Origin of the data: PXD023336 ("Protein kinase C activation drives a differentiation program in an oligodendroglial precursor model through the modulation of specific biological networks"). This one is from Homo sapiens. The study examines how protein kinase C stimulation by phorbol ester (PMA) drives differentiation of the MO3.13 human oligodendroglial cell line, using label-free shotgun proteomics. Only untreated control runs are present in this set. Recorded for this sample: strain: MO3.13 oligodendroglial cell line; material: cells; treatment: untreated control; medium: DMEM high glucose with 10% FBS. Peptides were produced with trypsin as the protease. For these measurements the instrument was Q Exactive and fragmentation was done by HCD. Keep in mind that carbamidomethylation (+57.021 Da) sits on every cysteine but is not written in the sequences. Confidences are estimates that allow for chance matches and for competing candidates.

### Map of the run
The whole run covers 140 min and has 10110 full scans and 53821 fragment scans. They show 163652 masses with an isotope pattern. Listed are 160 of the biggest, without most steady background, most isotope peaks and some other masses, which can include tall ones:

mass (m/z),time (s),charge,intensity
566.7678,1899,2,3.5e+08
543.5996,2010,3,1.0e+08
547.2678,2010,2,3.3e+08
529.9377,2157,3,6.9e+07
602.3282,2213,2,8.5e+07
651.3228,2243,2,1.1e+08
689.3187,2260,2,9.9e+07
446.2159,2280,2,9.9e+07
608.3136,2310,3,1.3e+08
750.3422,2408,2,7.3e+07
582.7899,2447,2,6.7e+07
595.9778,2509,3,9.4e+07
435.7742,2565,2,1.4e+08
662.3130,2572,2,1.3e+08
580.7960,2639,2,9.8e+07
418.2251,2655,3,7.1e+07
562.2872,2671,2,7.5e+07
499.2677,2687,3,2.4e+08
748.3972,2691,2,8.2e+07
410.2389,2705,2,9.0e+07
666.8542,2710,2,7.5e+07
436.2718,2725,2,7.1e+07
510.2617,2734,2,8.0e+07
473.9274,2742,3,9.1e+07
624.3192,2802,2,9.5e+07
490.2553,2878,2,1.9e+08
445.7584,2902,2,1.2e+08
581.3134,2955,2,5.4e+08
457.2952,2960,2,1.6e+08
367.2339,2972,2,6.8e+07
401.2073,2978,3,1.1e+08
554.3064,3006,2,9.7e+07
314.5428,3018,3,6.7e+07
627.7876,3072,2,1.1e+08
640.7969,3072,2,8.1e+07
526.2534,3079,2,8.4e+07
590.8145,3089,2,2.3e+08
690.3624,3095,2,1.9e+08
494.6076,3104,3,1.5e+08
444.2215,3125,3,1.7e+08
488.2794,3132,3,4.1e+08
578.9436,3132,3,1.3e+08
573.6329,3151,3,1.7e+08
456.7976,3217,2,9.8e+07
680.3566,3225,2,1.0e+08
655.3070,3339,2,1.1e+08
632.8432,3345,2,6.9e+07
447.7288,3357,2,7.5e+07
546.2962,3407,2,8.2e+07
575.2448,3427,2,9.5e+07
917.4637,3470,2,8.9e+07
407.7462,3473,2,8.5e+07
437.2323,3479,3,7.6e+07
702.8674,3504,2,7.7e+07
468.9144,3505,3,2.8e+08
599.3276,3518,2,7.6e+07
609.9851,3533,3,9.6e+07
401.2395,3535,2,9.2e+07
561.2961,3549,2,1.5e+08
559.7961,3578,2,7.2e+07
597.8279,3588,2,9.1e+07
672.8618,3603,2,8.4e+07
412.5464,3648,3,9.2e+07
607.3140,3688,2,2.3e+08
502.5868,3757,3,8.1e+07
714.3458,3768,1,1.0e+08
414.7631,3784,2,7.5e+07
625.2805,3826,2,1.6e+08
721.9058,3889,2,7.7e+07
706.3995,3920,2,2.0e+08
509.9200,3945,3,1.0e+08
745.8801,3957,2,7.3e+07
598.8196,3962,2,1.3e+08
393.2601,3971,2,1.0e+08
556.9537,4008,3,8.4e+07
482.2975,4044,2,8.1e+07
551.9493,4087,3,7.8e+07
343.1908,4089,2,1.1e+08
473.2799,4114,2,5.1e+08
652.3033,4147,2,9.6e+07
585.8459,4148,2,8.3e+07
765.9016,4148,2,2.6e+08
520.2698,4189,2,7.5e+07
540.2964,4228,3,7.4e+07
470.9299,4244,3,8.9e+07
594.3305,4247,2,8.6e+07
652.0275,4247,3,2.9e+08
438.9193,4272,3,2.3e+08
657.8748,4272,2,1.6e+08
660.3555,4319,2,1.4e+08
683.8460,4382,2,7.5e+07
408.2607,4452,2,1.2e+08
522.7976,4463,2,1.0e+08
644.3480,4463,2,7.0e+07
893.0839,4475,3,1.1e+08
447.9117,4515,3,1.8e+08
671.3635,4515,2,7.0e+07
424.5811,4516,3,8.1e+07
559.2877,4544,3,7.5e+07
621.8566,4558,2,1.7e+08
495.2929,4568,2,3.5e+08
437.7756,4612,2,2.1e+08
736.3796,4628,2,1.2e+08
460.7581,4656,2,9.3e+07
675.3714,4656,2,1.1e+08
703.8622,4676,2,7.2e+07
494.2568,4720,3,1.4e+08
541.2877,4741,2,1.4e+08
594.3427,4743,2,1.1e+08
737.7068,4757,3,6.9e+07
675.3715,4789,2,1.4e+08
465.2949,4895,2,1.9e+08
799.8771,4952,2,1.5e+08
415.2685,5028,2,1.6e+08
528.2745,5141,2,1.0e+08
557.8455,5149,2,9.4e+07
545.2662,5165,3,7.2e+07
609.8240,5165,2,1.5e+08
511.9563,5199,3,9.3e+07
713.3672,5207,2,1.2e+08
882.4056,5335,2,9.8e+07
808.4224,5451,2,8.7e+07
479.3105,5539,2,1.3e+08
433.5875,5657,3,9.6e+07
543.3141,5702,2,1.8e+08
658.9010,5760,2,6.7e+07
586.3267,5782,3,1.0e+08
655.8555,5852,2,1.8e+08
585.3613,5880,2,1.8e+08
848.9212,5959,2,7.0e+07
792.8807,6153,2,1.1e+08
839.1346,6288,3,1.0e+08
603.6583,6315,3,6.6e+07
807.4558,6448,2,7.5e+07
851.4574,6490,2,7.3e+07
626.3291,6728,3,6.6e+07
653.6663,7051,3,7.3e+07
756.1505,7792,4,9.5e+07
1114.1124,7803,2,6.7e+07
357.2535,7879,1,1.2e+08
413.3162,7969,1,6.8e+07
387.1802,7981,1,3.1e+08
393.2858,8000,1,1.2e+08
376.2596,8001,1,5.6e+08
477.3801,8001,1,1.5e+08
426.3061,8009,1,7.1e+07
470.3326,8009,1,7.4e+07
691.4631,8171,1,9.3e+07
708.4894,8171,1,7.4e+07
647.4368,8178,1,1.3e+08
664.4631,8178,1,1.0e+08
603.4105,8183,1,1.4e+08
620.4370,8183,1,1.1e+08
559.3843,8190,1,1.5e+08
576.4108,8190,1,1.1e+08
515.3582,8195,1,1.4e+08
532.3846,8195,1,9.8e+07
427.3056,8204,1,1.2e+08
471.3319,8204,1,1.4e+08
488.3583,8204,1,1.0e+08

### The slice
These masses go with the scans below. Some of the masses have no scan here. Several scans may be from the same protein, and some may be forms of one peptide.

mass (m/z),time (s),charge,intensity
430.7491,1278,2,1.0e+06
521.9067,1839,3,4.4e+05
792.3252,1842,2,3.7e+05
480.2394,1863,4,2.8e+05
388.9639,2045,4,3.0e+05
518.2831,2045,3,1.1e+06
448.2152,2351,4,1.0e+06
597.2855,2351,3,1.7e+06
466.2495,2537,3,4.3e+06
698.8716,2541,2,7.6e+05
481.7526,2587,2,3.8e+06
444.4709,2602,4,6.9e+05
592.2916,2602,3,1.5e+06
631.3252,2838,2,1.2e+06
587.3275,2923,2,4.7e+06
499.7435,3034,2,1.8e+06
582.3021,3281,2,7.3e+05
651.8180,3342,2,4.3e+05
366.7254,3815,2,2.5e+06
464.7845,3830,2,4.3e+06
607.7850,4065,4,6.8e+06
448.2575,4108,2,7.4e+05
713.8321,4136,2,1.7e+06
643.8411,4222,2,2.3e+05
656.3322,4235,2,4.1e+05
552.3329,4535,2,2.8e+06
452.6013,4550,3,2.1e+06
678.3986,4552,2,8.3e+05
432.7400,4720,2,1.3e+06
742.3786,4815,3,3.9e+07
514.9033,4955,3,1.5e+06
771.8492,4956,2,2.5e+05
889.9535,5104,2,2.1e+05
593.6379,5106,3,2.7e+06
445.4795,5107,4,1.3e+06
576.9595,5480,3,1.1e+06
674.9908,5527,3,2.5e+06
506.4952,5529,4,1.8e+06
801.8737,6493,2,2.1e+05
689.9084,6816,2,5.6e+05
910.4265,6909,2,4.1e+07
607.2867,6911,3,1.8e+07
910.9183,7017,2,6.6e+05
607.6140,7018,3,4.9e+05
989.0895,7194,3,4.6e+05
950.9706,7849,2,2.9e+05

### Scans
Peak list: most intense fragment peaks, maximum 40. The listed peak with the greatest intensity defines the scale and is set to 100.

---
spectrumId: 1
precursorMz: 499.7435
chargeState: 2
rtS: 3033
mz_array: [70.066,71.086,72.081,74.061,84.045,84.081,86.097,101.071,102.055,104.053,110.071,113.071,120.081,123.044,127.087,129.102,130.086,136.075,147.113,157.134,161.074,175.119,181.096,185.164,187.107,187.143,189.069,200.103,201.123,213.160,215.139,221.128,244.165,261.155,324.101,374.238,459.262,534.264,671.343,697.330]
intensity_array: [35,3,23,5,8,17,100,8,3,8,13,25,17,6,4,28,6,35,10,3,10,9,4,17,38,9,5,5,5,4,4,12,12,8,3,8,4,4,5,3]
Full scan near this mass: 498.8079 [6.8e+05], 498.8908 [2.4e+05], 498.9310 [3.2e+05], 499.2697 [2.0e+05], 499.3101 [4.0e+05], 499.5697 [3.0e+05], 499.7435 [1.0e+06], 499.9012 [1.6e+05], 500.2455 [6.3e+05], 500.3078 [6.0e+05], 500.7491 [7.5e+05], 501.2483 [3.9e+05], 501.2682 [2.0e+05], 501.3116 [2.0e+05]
Ions assigned:
y1 +K	147.113
y3 +GG	261.155
y4 +L	374.238
y5 +C	534.264
y6 +Y	697.330
b2 +GM	189.069
y1-H2O	129.102
y1-NH3	130.086
y2-NH3	187.107
a2	161.074
int(YC)	324.101
imm K-NH3	84.081
imm L/I	86.097
imm M	104.053
imm Y	136.075
Peptide: GMIYCLGGK, probability 99%

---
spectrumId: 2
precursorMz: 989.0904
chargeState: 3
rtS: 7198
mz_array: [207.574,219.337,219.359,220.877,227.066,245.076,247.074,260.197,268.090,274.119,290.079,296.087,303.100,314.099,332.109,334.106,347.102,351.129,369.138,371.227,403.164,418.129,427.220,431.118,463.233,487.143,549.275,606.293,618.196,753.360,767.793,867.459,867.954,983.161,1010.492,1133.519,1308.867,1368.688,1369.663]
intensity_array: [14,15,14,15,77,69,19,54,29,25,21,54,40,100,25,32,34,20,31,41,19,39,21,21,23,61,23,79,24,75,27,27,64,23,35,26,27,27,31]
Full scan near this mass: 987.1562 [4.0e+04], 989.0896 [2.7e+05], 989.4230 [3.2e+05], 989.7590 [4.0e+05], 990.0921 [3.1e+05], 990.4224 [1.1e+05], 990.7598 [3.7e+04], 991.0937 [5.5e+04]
Ions assigned:
y2 +LK	260.197
y4 +CE	549.275
y5 +G	606.293
y6 +F	753.360
y14++	867.954
b2 +[Acetyl]-ME	303.100
b3 +D	418.129
y3-H2O	371.227
b5-H2O	618.196
int(EDS-H2O)	314.099
int(EDS)	332.109
int(DSM)	334.106
int(GCE)	347.102
int(CEL)	403.164
Peptide: [Acetyl]-MEDSMDM[Oxidation]DMSPLRPQNYLFGCELK, probability 40%; alternatively [Acetyl]-MEDSMDMDM[Oxidation]SPLRPQNYLFGCELK, probability 40%; alternatively [Acetyl]-MEDSM[Oxidation]DMDMSPLRPQNYLFGCELK, probability 5%
Localization is not certain.

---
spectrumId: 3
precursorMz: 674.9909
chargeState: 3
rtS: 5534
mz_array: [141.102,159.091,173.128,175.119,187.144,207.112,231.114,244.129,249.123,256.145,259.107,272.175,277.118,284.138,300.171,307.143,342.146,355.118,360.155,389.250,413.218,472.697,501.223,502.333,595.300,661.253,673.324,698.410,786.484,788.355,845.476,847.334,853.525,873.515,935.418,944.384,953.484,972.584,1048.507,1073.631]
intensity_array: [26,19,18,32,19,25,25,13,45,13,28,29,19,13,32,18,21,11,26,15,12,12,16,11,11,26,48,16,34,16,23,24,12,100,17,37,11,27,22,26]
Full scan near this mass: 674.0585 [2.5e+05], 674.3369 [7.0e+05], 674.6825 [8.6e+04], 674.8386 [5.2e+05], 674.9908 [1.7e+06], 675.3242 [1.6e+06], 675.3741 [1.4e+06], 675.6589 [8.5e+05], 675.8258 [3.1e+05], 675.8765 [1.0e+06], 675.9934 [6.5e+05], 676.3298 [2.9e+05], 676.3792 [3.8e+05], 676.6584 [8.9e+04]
Ions assigned:
y2 +CK	307.143
y4 +GH	501.223
y5 +C	661.253
y6 +W	847.334
y7 +P	944.384
y7++	472.697
b2 +KD	244.129
b6	698.410
b7 +F	845.476
int(CGH)	355.118
imm W	159.091
Peptide: KDVLIEFYAPWCGHCK, probability 99%

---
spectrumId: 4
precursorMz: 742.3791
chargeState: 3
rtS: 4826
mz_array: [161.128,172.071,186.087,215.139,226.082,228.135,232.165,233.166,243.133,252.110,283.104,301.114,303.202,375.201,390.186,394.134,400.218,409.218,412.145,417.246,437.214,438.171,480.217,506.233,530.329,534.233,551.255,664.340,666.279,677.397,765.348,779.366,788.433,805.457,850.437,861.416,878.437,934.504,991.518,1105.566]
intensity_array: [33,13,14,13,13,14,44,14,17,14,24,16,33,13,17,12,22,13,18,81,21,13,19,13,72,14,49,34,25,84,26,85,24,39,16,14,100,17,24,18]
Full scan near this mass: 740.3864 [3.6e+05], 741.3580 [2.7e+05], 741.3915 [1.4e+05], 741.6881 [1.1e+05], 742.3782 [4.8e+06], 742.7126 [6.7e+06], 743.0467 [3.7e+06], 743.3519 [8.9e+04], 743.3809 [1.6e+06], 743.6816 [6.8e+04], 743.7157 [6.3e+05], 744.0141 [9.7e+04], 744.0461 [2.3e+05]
Ions assigned:
y6	765.348
y7 +L	878.437
b5	551.255
y7-NH3	861.416
b5-NH3	534.233
Peptide: GSSYREGLTPVLSLLTECSR, probability 60%

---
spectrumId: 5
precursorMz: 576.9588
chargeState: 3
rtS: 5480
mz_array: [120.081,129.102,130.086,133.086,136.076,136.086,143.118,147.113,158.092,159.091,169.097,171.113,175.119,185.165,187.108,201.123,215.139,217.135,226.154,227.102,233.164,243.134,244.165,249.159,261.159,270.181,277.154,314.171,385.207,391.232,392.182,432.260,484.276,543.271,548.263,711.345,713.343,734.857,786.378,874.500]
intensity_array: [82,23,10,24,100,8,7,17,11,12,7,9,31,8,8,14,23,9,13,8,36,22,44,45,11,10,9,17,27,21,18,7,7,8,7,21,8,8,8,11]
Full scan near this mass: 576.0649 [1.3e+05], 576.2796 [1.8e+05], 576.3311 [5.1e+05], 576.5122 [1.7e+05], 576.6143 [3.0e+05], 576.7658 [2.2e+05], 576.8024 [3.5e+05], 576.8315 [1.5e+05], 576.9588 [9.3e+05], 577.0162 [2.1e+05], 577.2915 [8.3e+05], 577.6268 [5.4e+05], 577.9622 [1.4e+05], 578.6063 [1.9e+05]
Ions assigned:
y1 +K	147.113
b2 +LF	261.159
b13++	734.857
y1-H2O	129.102
y1-NH3	130.086
a2	233.164
imm F	120.081
Peptide: LFPDVLFPADSEHNK, probability 35%

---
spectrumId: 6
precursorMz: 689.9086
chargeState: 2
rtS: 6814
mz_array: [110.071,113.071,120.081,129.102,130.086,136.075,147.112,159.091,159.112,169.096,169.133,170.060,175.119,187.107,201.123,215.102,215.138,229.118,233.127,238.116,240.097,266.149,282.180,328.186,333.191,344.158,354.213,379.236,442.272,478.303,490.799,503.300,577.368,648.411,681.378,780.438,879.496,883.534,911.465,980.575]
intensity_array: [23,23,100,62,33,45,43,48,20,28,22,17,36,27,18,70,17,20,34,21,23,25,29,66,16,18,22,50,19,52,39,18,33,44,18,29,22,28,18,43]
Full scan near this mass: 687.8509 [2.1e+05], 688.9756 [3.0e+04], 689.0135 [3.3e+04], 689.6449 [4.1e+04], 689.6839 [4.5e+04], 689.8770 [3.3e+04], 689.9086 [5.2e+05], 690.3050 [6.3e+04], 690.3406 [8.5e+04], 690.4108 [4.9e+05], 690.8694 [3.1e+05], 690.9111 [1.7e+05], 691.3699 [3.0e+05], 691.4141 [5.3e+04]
Ions assigned:
y1 +K	147.112
y2 +W	333.191
y4 +VA	503.300
y8	883.534
y8++	442.272
y9++ +P	490.799
b2 +VD	215.102
b3 +L	328.186
y1-H2O	129.102
y1-NH3	130.086
a2	187.107
int(APP)	266.149
int(LAP)	282.180
int(LAPP)	379.236
int(PPALV)	478.303
int(PPALVV)	577.368
imm W	159.091
Peptide: VDLAPPALVVAWK, probability 99%

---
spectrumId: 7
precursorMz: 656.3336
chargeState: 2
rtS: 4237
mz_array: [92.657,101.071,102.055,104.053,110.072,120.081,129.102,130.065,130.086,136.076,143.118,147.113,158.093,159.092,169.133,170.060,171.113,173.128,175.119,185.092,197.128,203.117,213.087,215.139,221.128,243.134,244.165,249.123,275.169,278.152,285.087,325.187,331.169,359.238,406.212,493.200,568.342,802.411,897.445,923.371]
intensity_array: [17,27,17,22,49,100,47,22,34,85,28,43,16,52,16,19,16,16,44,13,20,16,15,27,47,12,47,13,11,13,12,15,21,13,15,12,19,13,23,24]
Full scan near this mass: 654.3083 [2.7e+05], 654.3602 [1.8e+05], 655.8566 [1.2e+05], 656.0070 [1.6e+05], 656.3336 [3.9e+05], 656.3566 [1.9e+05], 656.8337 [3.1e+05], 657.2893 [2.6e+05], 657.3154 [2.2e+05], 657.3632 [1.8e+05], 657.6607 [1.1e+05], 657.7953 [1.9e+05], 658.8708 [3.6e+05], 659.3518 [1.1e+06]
Ions assigned:
y1 +K	147.113
y3 +GA	275.169
y4 +M	406.212
b2 +TF	249.123
y1-H2O	129.102
y1-NH3	130.086
a2	221.128
imm Q	101.071
imm M	104.053
imm F	120.081
Peptide: TFTTQLVDMGAK, probability 90%

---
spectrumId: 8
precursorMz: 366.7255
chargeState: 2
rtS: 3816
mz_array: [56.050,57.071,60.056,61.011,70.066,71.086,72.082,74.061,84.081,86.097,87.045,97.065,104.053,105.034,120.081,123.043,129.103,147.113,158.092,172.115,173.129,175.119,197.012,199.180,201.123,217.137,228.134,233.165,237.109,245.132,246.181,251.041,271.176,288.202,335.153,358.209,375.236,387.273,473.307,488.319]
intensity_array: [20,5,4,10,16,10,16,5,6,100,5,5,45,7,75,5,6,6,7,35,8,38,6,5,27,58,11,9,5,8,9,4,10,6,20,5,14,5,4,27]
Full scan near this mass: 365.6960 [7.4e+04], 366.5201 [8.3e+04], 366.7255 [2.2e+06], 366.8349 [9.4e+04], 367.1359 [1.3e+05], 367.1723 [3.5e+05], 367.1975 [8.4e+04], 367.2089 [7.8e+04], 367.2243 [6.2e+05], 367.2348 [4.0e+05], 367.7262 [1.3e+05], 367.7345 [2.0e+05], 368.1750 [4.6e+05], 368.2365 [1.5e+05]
Ions assigned:
y1 +K	147.113
y5	488.319
b2 +ML	245.132
y1-H2O	129.103
y2-NH3	201.123
y3-H2O	271.176
a2	217.137
prec-NH3++	358.209
imm K-NH3	84.081
imm L/I	86.097
imm M	104.053
Peptide: MLKAAAK, probability 30%

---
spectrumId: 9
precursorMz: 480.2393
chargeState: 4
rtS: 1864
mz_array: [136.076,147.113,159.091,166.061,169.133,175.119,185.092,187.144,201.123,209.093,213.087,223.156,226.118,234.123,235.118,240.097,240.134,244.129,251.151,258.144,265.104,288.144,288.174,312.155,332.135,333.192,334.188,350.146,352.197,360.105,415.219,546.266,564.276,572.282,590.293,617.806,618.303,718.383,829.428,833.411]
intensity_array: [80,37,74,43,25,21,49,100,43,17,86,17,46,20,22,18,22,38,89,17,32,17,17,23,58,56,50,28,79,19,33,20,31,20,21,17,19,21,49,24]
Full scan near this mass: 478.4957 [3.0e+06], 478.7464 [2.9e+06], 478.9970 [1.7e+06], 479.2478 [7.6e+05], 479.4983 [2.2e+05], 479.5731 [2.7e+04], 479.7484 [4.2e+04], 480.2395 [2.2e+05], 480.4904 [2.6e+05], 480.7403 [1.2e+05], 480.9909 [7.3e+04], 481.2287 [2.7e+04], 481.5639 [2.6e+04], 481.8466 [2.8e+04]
Ions assigned:
y1 +K	147.113
y6	829.428
y6++	415.219
b2 +KE	258.144
b2-H2O	240.134
imm Y	136.076
Peptide: KEPVDEDLYPEHYRK, probability 60%

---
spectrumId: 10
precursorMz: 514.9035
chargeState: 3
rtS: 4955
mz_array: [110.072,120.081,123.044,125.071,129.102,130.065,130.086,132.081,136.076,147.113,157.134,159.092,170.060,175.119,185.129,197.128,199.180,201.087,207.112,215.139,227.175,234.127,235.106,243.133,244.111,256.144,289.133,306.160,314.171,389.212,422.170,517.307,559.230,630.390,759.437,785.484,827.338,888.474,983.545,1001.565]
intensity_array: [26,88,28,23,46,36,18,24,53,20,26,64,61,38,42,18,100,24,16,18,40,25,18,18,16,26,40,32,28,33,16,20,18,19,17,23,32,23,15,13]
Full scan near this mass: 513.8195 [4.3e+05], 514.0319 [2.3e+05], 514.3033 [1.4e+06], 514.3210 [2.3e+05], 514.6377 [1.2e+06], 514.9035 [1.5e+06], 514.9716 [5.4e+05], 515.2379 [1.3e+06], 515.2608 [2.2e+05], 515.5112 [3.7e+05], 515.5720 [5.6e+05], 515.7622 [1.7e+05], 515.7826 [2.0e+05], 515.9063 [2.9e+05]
Ions assigned:
y1 +K	147.113
y3 +CD	422.170
y4 +H	559.230
y7 +GPN	827.338
y1-H2O	129.102
y1-NH3	130.086
a2	306.160
imm H	110.072
imm F	120.081
imm W	159.092
Peptide: WFVPWGPNHCDK, probability 90%

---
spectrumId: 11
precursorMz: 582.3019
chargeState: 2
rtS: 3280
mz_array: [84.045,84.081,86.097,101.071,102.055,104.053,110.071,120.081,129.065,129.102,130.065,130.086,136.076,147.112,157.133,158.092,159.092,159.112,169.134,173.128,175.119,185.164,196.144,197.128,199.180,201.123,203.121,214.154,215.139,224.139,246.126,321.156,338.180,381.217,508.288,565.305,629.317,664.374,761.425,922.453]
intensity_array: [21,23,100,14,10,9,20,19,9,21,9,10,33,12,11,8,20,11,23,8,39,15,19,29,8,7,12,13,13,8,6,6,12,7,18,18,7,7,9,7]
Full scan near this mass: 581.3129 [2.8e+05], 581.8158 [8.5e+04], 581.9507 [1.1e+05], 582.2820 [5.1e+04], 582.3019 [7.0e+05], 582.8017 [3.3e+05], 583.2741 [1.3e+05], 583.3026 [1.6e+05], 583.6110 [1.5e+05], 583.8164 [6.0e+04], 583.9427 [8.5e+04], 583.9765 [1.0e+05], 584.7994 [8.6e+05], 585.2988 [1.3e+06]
Ions assigned:
y1 +R	175.119
y2 +Y	338.180
y4 +AV	508.288
y7 +NNW	922.453
y1-NH3	158.092
y2-NH3	321.156
b2-H2O	224.139
a1	101.071
a2	214.154
imm Q-NH3	84.045
imm L/I	86.097
imm Y	136.076
imm W	159.092
Peptide: QLNNWAVYR, probability 99%

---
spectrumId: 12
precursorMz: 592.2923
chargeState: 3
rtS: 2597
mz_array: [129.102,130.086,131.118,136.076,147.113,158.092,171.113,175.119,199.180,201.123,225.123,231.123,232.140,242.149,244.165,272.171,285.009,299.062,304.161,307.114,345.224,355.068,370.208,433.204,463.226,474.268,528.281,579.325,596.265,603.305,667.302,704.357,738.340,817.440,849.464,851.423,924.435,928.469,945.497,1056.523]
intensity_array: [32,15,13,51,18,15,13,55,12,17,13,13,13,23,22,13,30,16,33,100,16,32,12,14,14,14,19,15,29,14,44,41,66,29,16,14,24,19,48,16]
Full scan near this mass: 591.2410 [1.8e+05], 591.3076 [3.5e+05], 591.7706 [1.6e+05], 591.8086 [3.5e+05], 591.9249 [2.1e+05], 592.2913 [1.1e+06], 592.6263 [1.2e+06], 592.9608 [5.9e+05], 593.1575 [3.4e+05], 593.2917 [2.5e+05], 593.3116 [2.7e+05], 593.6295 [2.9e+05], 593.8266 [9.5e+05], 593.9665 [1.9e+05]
Ions assigned:
y1 +R	175.119
y2 +E	304.161
y3 +E	433.204
y4 +Y	596.265
y5 +A	667.302
y6 +A	738.340
y7 +I	851.423
b5	579.325
b8 +ETD	924.435
y1-NH3	158.092
imm Y	136.076
Peptide: KHEAIETDIAAYEER, probability 99%

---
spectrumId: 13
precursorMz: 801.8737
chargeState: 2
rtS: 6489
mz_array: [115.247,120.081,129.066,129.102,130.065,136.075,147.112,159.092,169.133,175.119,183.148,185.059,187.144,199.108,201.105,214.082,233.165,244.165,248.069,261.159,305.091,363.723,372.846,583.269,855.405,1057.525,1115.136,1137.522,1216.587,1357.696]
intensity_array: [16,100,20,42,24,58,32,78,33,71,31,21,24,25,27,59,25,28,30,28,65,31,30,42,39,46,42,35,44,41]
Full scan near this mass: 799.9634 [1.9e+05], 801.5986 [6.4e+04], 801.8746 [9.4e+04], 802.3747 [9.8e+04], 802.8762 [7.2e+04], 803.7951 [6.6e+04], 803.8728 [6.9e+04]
Ions assigned:
y1 +R	175.119
y4 +FCT	583.269
y8	1057.525
b2 +SC	248.069
b3 +G	305.091
imm F	120.081
Peptide: SCGIQDIFVFCTR, probability 90%

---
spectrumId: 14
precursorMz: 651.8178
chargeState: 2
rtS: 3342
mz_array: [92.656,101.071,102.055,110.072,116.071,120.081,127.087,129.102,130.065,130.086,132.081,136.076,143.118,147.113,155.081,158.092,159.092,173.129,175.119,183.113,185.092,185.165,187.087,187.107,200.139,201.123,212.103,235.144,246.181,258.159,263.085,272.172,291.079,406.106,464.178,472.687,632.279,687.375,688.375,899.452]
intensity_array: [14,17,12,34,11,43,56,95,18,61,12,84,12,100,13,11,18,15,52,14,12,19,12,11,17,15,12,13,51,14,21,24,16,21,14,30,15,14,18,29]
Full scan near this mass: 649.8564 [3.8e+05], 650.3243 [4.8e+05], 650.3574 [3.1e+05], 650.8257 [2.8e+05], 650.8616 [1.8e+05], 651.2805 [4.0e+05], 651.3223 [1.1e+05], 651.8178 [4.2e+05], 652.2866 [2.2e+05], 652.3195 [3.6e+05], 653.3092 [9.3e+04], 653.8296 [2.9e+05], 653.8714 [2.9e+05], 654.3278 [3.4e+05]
Ions assigned: no assignments
Peptide: no reliable match

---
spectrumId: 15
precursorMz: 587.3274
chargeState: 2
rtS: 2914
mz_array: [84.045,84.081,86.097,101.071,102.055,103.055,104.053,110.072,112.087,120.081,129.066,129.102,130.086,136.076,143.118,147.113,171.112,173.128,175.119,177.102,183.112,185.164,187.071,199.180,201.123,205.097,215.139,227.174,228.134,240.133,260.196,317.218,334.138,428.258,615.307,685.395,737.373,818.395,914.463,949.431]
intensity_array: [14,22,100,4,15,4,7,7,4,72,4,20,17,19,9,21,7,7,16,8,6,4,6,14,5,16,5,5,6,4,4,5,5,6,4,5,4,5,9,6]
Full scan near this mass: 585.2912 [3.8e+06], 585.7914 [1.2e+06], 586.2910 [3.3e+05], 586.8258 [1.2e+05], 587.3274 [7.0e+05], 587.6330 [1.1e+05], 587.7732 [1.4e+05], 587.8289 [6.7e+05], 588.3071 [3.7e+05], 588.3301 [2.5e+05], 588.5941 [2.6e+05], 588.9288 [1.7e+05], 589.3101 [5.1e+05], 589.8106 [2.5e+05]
Ions assigned:
y1 +K	147.113
y2 +L	260.196
y3 +G	317.218
b2 +GE	187.071
b10	914.463
y1-H2O	129.102
y1-NH3	130.086
imm E-H2O	84.045
imm K-NH3	84.081
imm L/I	86.097
imm E	102.055
Peptide: GESGILGKDGLK, probability 90%

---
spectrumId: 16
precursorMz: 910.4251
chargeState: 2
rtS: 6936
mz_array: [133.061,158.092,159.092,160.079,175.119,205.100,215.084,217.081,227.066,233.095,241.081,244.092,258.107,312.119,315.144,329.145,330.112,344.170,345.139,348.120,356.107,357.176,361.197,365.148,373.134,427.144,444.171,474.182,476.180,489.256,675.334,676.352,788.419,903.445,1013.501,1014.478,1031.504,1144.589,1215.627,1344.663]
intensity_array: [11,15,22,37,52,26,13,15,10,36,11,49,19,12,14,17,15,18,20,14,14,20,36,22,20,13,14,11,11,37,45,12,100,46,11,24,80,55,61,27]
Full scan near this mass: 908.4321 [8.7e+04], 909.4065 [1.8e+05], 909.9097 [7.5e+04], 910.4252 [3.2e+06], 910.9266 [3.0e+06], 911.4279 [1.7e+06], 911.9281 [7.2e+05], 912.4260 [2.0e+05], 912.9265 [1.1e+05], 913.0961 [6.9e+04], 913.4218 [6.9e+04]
Ions assigned:
y1 +R	175.119
y2 +W	361.197
y3 +Q	489.256
y4 +W	675.334
y5 +L	788.419
y6 +D	903.445
y7 +Q	1031.504
y8 +I	1144.589
y9 +A	1215.627
y10 +E	1344.663
b2 +MT	233.095
b3 +D	348.120
b4 +Q	476.180
y1-NH3	158.092
y2-NH3	344.170
y7-H2O	1013.501
y7-NH3	1014.478
b2-H2O	215.084
b3-H2O	330.112
a2	205.100
int(TD)	217.081
int(DQ)	244.092
int(QE)	258.107
int(WQ)	315.144
int(QEA)	329.145
int(TDQ)	345.139
int(IQD)	357.176
int(DQE)	373.134
int(DQEA)	444.171
int(TDQE)	474.182
imm W	159.092
Peptide: MTDQEAIQDLWQWR, probability 99%

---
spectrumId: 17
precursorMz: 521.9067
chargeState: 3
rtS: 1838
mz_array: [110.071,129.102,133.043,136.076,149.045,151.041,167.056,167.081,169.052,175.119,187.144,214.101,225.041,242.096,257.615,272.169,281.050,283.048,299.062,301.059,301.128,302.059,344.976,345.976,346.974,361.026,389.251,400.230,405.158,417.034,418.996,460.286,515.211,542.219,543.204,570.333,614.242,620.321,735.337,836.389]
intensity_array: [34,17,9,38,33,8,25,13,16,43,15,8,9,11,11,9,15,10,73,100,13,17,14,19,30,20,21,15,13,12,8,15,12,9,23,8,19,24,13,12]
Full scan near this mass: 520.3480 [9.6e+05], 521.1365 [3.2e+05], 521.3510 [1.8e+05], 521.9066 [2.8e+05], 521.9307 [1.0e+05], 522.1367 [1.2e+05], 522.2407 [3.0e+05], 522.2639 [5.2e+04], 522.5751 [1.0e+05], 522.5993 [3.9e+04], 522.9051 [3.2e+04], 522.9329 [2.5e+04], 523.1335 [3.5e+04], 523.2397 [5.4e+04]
Ions assigned:
y1 +R	175.119
y3 +TI	389.251
y4 +A	460.286
y5 +C	620.321
y6 +D	735.337
y7 +T	836.389
b2-H2O	242.096
b3-H2O	405.158
b4-H2O	542.219
b4-NH3	543.204
b5-NH3	614.242
imm H	110.071
imm C(cam)	133.043
imm Y	136.076
Peptide: QMYHAPTDCATIR, probability 99%

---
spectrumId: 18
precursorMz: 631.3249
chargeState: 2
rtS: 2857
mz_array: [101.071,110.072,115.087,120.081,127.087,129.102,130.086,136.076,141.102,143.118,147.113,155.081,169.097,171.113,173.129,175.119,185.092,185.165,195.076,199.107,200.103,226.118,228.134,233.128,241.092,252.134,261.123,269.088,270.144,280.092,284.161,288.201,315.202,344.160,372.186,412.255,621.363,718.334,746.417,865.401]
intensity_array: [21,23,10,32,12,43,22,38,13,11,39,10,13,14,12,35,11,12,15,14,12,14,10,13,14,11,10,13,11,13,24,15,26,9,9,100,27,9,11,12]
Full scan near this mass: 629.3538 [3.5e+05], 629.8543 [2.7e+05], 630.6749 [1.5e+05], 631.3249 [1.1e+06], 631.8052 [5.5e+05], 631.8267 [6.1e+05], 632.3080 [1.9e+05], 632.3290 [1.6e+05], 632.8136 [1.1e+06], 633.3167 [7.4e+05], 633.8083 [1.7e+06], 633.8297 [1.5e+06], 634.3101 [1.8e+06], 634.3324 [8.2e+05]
Ions assigned:
y1 +K	147.113
y3 +PA	315.202
y4 +P	412.255
y1-H2O	129.102
y1-NH3	130.086
b4-H2O	269.088
int(GGL)	228.134
imm Y	136.076
Peptide: GDGGLYSSLPPAK, probability 90%

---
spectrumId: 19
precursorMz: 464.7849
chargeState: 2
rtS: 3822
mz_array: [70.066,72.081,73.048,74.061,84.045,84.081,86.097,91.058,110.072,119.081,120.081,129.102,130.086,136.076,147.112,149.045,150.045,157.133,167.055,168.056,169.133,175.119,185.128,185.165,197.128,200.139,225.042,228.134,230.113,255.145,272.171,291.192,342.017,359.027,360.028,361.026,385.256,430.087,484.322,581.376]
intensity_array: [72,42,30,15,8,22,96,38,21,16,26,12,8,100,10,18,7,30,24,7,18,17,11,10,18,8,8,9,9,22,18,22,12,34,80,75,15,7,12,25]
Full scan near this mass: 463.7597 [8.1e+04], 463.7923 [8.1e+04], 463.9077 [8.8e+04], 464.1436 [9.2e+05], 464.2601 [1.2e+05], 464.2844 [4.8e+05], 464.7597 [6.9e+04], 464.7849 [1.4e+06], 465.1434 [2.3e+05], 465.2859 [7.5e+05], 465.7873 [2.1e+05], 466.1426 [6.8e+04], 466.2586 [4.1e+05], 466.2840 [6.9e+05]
Ions assigned:
y1 +R	175.119
y2 +P	272.171
y3 +I	385.256
y4 +V	484.322
y5 +P	581.376
y5++	291.192
b2 +AL	185.128
y2-NH3	255.145
a2	157.133
int(PV-CO)	169.133
int(PV)	197.128
imm P	70.066
imm V	72.081
imm L/I	86.097
imm Y	136.076
Peptide: ALYPVIPR, probability 99%

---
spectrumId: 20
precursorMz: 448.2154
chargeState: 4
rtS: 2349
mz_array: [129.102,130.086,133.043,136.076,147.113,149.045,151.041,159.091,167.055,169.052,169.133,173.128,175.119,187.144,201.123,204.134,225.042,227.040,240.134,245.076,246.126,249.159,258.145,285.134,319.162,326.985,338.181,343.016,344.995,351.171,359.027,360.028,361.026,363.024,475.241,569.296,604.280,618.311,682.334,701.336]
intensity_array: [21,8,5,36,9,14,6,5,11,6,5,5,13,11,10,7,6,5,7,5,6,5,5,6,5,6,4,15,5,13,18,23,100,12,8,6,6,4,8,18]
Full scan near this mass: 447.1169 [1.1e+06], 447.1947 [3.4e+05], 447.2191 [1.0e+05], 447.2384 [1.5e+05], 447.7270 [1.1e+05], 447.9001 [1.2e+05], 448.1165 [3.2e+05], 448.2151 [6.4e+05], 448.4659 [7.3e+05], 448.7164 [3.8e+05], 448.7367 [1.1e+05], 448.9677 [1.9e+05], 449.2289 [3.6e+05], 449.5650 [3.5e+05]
Ions assigned:
y1 +R	175.119
y2 +Y	338.181
y3 +H	475.241
y4 +E	604.280
y5 +P	701.336
y5++	351.171
b2 +KE	258.145
b5 +PVD	569.296
b2-H2O	240.134
imm Y	136.076
Peptide: KEPVDEDLYPEHYR, probability 99%

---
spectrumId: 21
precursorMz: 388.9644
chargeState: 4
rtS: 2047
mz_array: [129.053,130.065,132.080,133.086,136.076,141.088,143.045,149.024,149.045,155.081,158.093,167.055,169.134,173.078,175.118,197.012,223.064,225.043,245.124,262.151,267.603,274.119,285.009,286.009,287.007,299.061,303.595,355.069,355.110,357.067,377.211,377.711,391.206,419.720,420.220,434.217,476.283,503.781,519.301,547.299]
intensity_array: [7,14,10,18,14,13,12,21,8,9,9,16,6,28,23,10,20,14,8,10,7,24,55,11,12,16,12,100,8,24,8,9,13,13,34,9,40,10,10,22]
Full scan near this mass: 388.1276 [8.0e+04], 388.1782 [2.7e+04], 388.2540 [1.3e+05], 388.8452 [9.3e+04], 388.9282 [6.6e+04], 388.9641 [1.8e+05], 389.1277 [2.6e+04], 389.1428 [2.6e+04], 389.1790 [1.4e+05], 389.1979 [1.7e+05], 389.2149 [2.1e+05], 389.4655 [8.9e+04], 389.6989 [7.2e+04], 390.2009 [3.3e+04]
Ions assigned:
y1 +R	175.118
y4 +GST	420.220
y10++	503.781
b3 +RYN	434.217
b4 +I	547.299
b6++ +PH	391.206
b7++ +G	419.720
y1-NH3	158.093
y8-H2O++	377.711
a4	519.301
imm Y	136.076
Peptide: RYNIPHGPVVGSTR, probability 90%

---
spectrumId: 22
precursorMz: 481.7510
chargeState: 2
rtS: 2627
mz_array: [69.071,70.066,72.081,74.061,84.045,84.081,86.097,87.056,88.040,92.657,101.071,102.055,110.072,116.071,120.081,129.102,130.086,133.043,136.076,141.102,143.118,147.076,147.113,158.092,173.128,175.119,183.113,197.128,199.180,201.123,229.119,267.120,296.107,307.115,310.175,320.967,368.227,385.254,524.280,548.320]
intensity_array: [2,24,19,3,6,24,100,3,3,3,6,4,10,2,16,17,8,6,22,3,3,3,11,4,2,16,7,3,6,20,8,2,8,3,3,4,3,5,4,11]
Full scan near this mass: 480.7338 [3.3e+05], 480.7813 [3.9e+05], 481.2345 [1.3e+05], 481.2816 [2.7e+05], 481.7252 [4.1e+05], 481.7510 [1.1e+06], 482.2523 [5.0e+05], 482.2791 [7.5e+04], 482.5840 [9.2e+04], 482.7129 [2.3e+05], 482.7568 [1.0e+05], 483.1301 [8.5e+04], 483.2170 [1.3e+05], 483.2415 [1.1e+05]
Ions assigned:
y1 +R	175.119
y3 +PL	385.254
y4 +Y	548.320
b2 +LD	229.119
y1-NH3	158.092
y3-NH3	368.227
a2	201.123
imm P	70.066
imm L/I	86.097
imm D	88.040
imm Y	136.076
Peptide: LDADYPLR, probability 98%

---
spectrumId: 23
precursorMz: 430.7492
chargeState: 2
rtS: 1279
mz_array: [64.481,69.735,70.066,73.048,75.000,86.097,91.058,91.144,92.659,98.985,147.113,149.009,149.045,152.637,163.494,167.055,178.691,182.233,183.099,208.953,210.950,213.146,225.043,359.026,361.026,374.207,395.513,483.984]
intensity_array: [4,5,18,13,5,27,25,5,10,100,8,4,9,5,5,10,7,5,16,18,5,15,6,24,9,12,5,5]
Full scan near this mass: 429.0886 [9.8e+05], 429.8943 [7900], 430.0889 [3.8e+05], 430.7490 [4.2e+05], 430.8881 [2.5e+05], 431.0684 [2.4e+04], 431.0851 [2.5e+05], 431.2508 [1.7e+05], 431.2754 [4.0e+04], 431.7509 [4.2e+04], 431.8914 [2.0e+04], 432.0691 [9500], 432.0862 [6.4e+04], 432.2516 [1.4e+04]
Ions assigned:
y1 +K	147.113
b3 +LLM[Oxidation]	374.207
imm P	70.066
imm L/I	86.097
Peptide: LLM[Oxidation]KDPK, probability 85%

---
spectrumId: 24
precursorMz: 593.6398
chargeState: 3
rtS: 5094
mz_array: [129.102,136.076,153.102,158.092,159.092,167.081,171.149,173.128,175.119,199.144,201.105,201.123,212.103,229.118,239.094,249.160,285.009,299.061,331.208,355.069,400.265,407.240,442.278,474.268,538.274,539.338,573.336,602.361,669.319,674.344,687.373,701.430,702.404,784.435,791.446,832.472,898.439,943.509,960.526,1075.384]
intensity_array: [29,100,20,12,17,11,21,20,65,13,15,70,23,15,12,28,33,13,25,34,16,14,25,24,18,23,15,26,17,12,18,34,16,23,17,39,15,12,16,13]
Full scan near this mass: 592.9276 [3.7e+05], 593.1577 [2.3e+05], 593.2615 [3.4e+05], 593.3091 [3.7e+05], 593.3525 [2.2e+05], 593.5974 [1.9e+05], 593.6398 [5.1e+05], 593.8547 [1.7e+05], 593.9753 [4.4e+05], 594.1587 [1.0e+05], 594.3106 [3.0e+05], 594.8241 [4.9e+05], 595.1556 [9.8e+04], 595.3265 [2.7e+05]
Ions assigned:
y1 +R	175.119
y4 +GLE	474.268
y5 +V	573.336
y6 +N	687.373
y7 +P	784.435
b2 +VV	199.144
b4 +AH	407.240
b5 +M	538.274
b6 +M	669.319
y1-NH3	158.092
a2	171.149
Peptide: VVAHMMPDLPNVGLER at M+1, probability 90%

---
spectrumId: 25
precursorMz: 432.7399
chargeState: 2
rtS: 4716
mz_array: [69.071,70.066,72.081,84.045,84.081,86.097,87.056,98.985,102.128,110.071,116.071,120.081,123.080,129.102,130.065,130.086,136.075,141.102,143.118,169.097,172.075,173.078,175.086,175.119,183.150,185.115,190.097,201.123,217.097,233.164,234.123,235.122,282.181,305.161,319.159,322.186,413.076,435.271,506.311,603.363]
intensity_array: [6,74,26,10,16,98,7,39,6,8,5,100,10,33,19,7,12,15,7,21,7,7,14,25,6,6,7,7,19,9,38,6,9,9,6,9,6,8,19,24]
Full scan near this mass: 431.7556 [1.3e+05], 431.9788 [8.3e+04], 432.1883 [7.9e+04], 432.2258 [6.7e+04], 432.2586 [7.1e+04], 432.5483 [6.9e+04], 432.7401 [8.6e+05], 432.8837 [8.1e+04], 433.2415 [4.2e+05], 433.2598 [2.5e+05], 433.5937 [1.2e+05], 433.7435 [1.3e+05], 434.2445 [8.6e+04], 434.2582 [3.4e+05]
Ions assigned:
y1 +R	175.119
y2 +F	322.186
y3 +I	435.271
y4 +A	506.311
y5 +P	603.363
y2-NH3	305.161
a1	87.056
a2	234.123
int(PA-CO)	141.102
int(PA)	169.097
int(PAI)	282.181
imm P	70.066
imm L/I	86.097
imm F	120.081
Peptide: NFPAIFR, probability 99%

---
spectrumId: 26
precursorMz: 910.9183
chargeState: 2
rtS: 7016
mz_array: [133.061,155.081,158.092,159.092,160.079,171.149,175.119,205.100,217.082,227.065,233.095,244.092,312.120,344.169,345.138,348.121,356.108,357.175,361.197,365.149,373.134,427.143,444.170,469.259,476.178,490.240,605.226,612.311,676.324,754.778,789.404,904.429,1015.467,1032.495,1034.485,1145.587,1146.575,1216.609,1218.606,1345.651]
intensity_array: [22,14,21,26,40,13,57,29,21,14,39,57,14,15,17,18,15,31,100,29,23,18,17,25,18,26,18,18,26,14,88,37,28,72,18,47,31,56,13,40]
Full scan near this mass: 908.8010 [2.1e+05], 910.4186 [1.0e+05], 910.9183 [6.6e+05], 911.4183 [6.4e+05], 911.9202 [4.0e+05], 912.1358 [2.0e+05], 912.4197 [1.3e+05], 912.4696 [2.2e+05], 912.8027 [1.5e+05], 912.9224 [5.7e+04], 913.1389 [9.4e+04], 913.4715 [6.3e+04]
Against scan 16, this peptide measures about 0.99 Da heavier. The peaks in common include scan 16's b2, b3, b4, y1 and y2. Moved by the same mass: scan 16's y3 to 490.240, y4 to 676.324, y5 to 789.404, y6 to 904.429, y7 to 1032.495.
Ions assigned:
y1 +R	175.119
y2 +W	361.197
y3 +Q[Deamidated]	490.240
y4 +W	676.324
y5 +L	789.404
y6 +D	904.429
y7 +Q	1032.495
y9 +AI	1216.609
y10 +E	1345.651
b2 +MT	233.095
b3 +D	348.121
b4 +Q	476.178
b5 +E	605.226
y1-NH3	158.092
y2-NH3	344.169
y7-NH3	1015.467
a2	205.100
int(TD)	217.082
int(DQ)	244.092
int(TDQ)	345.138
int(IQD)	357.175
int(DQE)	373.134
int(DQEA)	444.170
imm W	159.092
Peptide: MTDQEAIQDLWQ[Deamidated]WR, probability 99%

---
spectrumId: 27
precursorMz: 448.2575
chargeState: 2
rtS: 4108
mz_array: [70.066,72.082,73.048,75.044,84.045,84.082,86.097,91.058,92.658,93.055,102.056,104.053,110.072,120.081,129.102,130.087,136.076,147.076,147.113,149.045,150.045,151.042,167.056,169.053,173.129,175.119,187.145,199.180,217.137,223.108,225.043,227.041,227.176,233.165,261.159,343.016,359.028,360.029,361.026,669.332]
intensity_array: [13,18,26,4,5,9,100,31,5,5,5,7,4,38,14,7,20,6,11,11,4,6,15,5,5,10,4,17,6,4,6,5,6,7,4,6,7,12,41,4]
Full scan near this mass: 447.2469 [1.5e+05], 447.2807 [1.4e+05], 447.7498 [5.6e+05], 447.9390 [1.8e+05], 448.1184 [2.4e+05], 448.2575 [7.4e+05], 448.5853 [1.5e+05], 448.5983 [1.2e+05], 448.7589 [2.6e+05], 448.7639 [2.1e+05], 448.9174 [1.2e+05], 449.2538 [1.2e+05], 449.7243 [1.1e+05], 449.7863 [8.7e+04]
Ions assigned:
y1 +R	175.119
y5	669.332
b2 +LL	227.176
a2	199.180
imm L/I	86.097
imm M	104.053
imm Y	136.076
Peptide: LLLMSYR, probability 60%

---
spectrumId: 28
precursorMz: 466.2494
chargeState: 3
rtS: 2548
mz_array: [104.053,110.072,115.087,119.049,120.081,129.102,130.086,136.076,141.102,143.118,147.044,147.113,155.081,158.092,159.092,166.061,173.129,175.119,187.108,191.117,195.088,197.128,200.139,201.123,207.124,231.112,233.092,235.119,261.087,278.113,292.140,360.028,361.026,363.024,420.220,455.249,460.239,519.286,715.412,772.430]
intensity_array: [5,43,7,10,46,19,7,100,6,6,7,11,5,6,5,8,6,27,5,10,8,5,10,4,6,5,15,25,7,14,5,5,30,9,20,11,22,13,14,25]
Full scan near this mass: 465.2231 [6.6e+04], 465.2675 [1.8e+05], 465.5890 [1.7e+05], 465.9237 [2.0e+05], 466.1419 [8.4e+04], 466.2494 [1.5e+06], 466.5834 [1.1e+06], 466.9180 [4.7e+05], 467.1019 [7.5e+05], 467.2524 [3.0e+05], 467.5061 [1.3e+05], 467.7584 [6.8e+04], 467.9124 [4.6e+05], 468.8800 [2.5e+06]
Against scan 21, this peptide measures about 156.10 Da lighter. Recurring here: that scan's y1 and y4. Moved by the same mass: that scan's b3 to 278.113 (b2 here).
Ions assigned:
y1 +R	175.119
y4 +GST	420.220
y5 +V	519.286
y7 +PV	715.412
y8 +G	772.430
y9++ +H	455.249
b2 +YN	278.113
y1-NH3	158.092
b2-NH3	261.087
int(GP)	155.081
int(HG)	195.088
int(PV)	197.128
int(PH-CO)	207.124
int(PH)	235.119
int(PHG)	292.140
imm H	110.072
imm Y	136.076
Peptide: YNIPHGPVVGSTR, probability 99%

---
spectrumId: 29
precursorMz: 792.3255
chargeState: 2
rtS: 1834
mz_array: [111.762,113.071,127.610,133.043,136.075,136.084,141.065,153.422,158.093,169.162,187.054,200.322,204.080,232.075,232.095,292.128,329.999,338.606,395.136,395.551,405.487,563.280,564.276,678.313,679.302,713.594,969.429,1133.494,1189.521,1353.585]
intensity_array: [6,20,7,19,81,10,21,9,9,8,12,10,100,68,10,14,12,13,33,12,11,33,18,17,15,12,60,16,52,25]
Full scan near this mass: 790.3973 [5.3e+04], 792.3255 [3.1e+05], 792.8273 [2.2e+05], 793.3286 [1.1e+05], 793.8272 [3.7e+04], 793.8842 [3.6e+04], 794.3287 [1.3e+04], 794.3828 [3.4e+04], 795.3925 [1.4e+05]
Ions assigned:
y5	563.280
y6 +D	678.313
y8 +YQ	969.429
y10 +GY	1189.521
b2 +CA	232.075
b3 +Y	395.136
y1-NH3	158.093
a1	133.043
a2	204.080
int(YQ)	292.128
imm Y	136.075
Peptide: CAYGYYQDETTGR, probability 90%

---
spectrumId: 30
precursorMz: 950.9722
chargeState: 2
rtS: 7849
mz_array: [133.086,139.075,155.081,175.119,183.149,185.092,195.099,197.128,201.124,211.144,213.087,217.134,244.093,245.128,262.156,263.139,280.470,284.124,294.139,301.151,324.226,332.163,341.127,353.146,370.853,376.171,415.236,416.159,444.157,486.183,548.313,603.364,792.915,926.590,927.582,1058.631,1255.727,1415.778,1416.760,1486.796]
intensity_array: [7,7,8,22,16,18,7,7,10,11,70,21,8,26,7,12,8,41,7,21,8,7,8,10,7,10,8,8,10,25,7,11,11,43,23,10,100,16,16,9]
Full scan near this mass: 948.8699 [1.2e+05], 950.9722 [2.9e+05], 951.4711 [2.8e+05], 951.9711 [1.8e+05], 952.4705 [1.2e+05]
Ions assigned:
y1 +R	175.119
y5	603.364
y8 +PLL	926.590
y11 +PTM	1255.727
y13 +AC	1486.796
b5	486.183
int(PDA)	284.124
int(PLL)	324.226
int(PDAC)	444.157
Peptide: SDPDACPTMPLLAMLLR, probability 90%

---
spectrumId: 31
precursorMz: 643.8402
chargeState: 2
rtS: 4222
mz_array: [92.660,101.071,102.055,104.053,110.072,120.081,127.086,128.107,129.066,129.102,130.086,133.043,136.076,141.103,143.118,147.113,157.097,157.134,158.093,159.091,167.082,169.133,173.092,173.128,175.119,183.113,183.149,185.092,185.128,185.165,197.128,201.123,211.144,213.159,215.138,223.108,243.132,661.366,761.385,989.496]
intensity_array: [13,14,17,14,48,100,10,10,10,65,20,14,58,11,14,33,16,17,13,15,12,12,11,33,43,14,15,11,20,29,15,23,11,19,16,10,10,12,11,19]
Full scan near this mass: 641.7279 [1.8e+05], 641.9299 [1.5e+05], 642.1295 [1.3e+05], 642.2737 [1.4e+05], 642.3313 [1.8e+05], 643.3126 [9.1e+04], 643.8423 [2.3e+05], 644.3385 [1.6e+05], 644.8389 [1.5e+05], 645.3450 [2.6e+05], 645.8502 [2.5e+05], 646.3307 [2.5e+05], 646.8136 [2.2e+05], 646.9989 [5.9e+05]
Ions assigned:
y1 +R	175.119
y5	661.366
y9	989.496
b2 +SL	201.123
y1-NH3	158.093
b2-H2O	183.113
a2	173.128
imm E	102.055
imm F	120.081
Peptide: SLPSGPSPEIFR, probability 90%

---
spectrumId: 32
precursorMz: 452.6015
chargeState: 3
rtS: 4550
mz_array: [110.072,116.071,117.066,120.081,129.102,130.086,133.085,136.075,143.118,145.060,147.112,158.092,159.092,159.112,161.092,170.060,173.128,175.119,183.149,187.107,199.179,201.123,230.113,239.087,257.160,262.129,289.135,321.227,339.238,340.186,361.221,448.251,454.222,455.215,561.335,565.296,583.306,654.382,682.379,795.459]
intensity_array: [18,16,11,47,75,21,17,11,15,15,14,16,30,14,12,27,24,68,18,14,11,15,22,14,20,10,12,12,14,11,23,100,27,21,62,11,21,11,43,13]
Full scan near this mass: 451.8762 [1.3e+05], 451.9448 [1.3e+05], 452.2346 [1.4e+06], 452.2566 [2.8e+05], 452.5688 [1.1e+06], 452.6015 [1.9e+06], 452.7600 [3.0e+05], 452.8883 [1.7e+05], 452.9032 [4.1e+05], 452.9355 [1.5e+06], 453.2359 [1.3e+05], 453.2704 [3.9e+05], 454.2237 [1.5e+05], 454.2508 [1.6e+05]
Ions assigned:
y1 +R	175.119
y3 +SV	361.221
y4 +S	448.251
y5 +L	561.335
b3 +KPI	339.238
b5 +ED	583.306
b6 +V	682.379
b7 +L	795.459
y1-NH3	158.092
y2-NH3	257.160
b3-H2O	321.227
b5-H2O	565.296
a6	654.382
int(SV-CO)	159.112
int(LS-CO)	173.128
int(SV)	187.107
int(LS)	201.123
int(PIE)	340.186
int(PIED)	455.215
Peptide: KPIEDVLLSSVR, probability 99%

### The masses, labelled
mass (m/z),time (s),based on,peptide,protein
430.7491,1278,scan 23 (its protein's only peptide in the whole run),LLM[Oxidation]KDPK,RPS6KA5 (rests on one peptide)
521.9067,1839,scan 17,QMYHAPTDCATIR,ARIH2
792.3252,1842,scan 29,CAYGYYQDETTGR,NGFR
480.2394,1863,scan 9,KEPVDEDLYPEHYRK (uncertain),"DNMT1, if the peptide is right"
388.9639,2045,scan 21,RYNIPHGPVVGSTR,EMD
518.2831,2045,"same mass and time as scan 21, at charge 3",RYNIPHGPVVGSTR,EMD
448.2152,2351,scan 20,KEPVDEDLYPEHYR,DNMT1
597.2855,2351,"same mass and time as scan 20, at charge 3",KEPVDEDLYPEHYR,DNMT1
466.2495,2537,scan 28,YNIPHGPVVGSTR,EMD
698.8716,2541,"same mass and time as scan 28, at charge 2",YNIPHGPVVGSTR,EMD
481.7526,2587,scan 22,LDADYPLR,DENR
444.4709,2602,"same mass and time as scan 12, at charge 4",KHEAIETDIAAYEER,SPTBN1
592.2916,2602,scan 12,KHEAIETDIAAYEER,SPTBN1
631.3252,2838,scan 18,GDGGLYSSLPPAK,NGFR
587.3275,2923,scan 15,GESGILGKDGLK,PRPF4
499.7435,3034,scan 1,GMIYCLGGK,KLHL41
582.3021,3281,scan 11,QLNNWAVYR,SMCHD1
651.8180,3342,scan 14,not assigned,-
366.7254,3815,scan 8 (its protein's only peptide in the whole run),MLKAAAK (only a guess),"BBIP1, if the peptide is right (rests on one peptide)"
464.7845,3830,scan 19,ALYPVIPR,PNPT1
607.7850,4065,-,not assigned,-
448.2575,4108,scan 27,LLLMSYR (uncertain),"THADA, if the peptide is right"
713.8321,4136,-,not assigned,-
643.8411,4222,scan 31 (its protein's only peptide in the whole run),SLPSGPSPEIFR,TEDC1 (rests on one peptide)
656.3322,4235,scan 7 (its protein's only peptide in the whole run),TFTTQLVDMGAK,MCPH1 (rests on one peptide)
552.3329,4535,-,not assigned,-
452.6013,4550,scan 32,KPIEDVLLSSVR,PDCL3
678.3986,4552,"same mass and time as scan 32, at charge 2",KPIEDVLLSSVR,PDCL3
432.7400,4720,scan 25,NFPAIFR,METTL1
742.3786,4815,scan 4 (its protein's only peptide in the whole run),GSSYREGLTPVLSLLTECSR (uncertain),"RIC8B, if the peptide is right (rests on one peptide)"
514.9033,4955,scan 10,WFVPWGPNHCDK,WLS
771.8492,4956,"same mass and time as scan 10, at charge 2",WFVPWGPNHCDK,WLS
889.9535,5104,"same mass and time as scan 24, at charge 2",VVAHMMPDLPNVGLER at M+1,-
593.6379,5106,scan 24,VVAHMMPDLPNVGLER at M+1,-
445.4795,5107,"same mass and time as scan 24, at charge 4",VVAHMMPDLPNVGLER at M+1,-
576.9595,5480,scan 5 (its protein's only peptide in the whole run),LFPDVLFPADSEHNK (only a guess),"MAPK8, if the peptide is right (rests on one peptide)"
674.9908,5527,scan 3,KDVLIEFYAPWCGHCK,PDIA4 (or a close relative)
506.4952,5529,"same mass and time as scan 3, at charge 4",KDVLIEFYAPWCGHCK,PDIA4 (or a close relative)
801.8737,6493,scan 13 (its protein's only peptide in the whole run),SCGIQDIFVFCTR,CDKN3 (rests on one peptide)
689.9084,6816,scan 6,VDLAPPALVVAWK,GNL1
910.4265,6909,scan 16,MTDQEAIQDLWQWR,NPM1
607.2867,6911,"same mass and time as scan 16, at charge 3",MTDQEAIQDLWQWR,NPM1
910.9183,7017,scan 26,MTDQEAIQDLWQ[Deamidated]WR,NPM1
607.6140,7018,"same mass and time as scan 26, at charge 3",MTDQEAIQDLWQ[Deamidated]WR,NPM1
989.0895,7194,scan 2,[Acetyl]-MEDSMDM[Oxidation]DMSPLRPQNYLFGCELK (site uncertain),NPM1
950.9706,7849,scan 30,SDPDACPTMPLLAMLLR,GEMIN4

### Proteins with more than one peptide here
- Scans 2, 16 and 26: 2 peptides of Nucleophosmin (NPM1, P06748). These scans cover residues 1-24 and 278-291 of its 294 residues.
- Scans 18 and 29: 2 peptides of Tumor necrosis factor receptor superfamily member 16 (NGFR, P08138). These scans cover residues 109-121 and 331-343 of its 427 residues.
- Scans 21 and 28: 2 peptides of Emerin (EMD, P50402). These scans cover residues 18-31 of its 254 residues.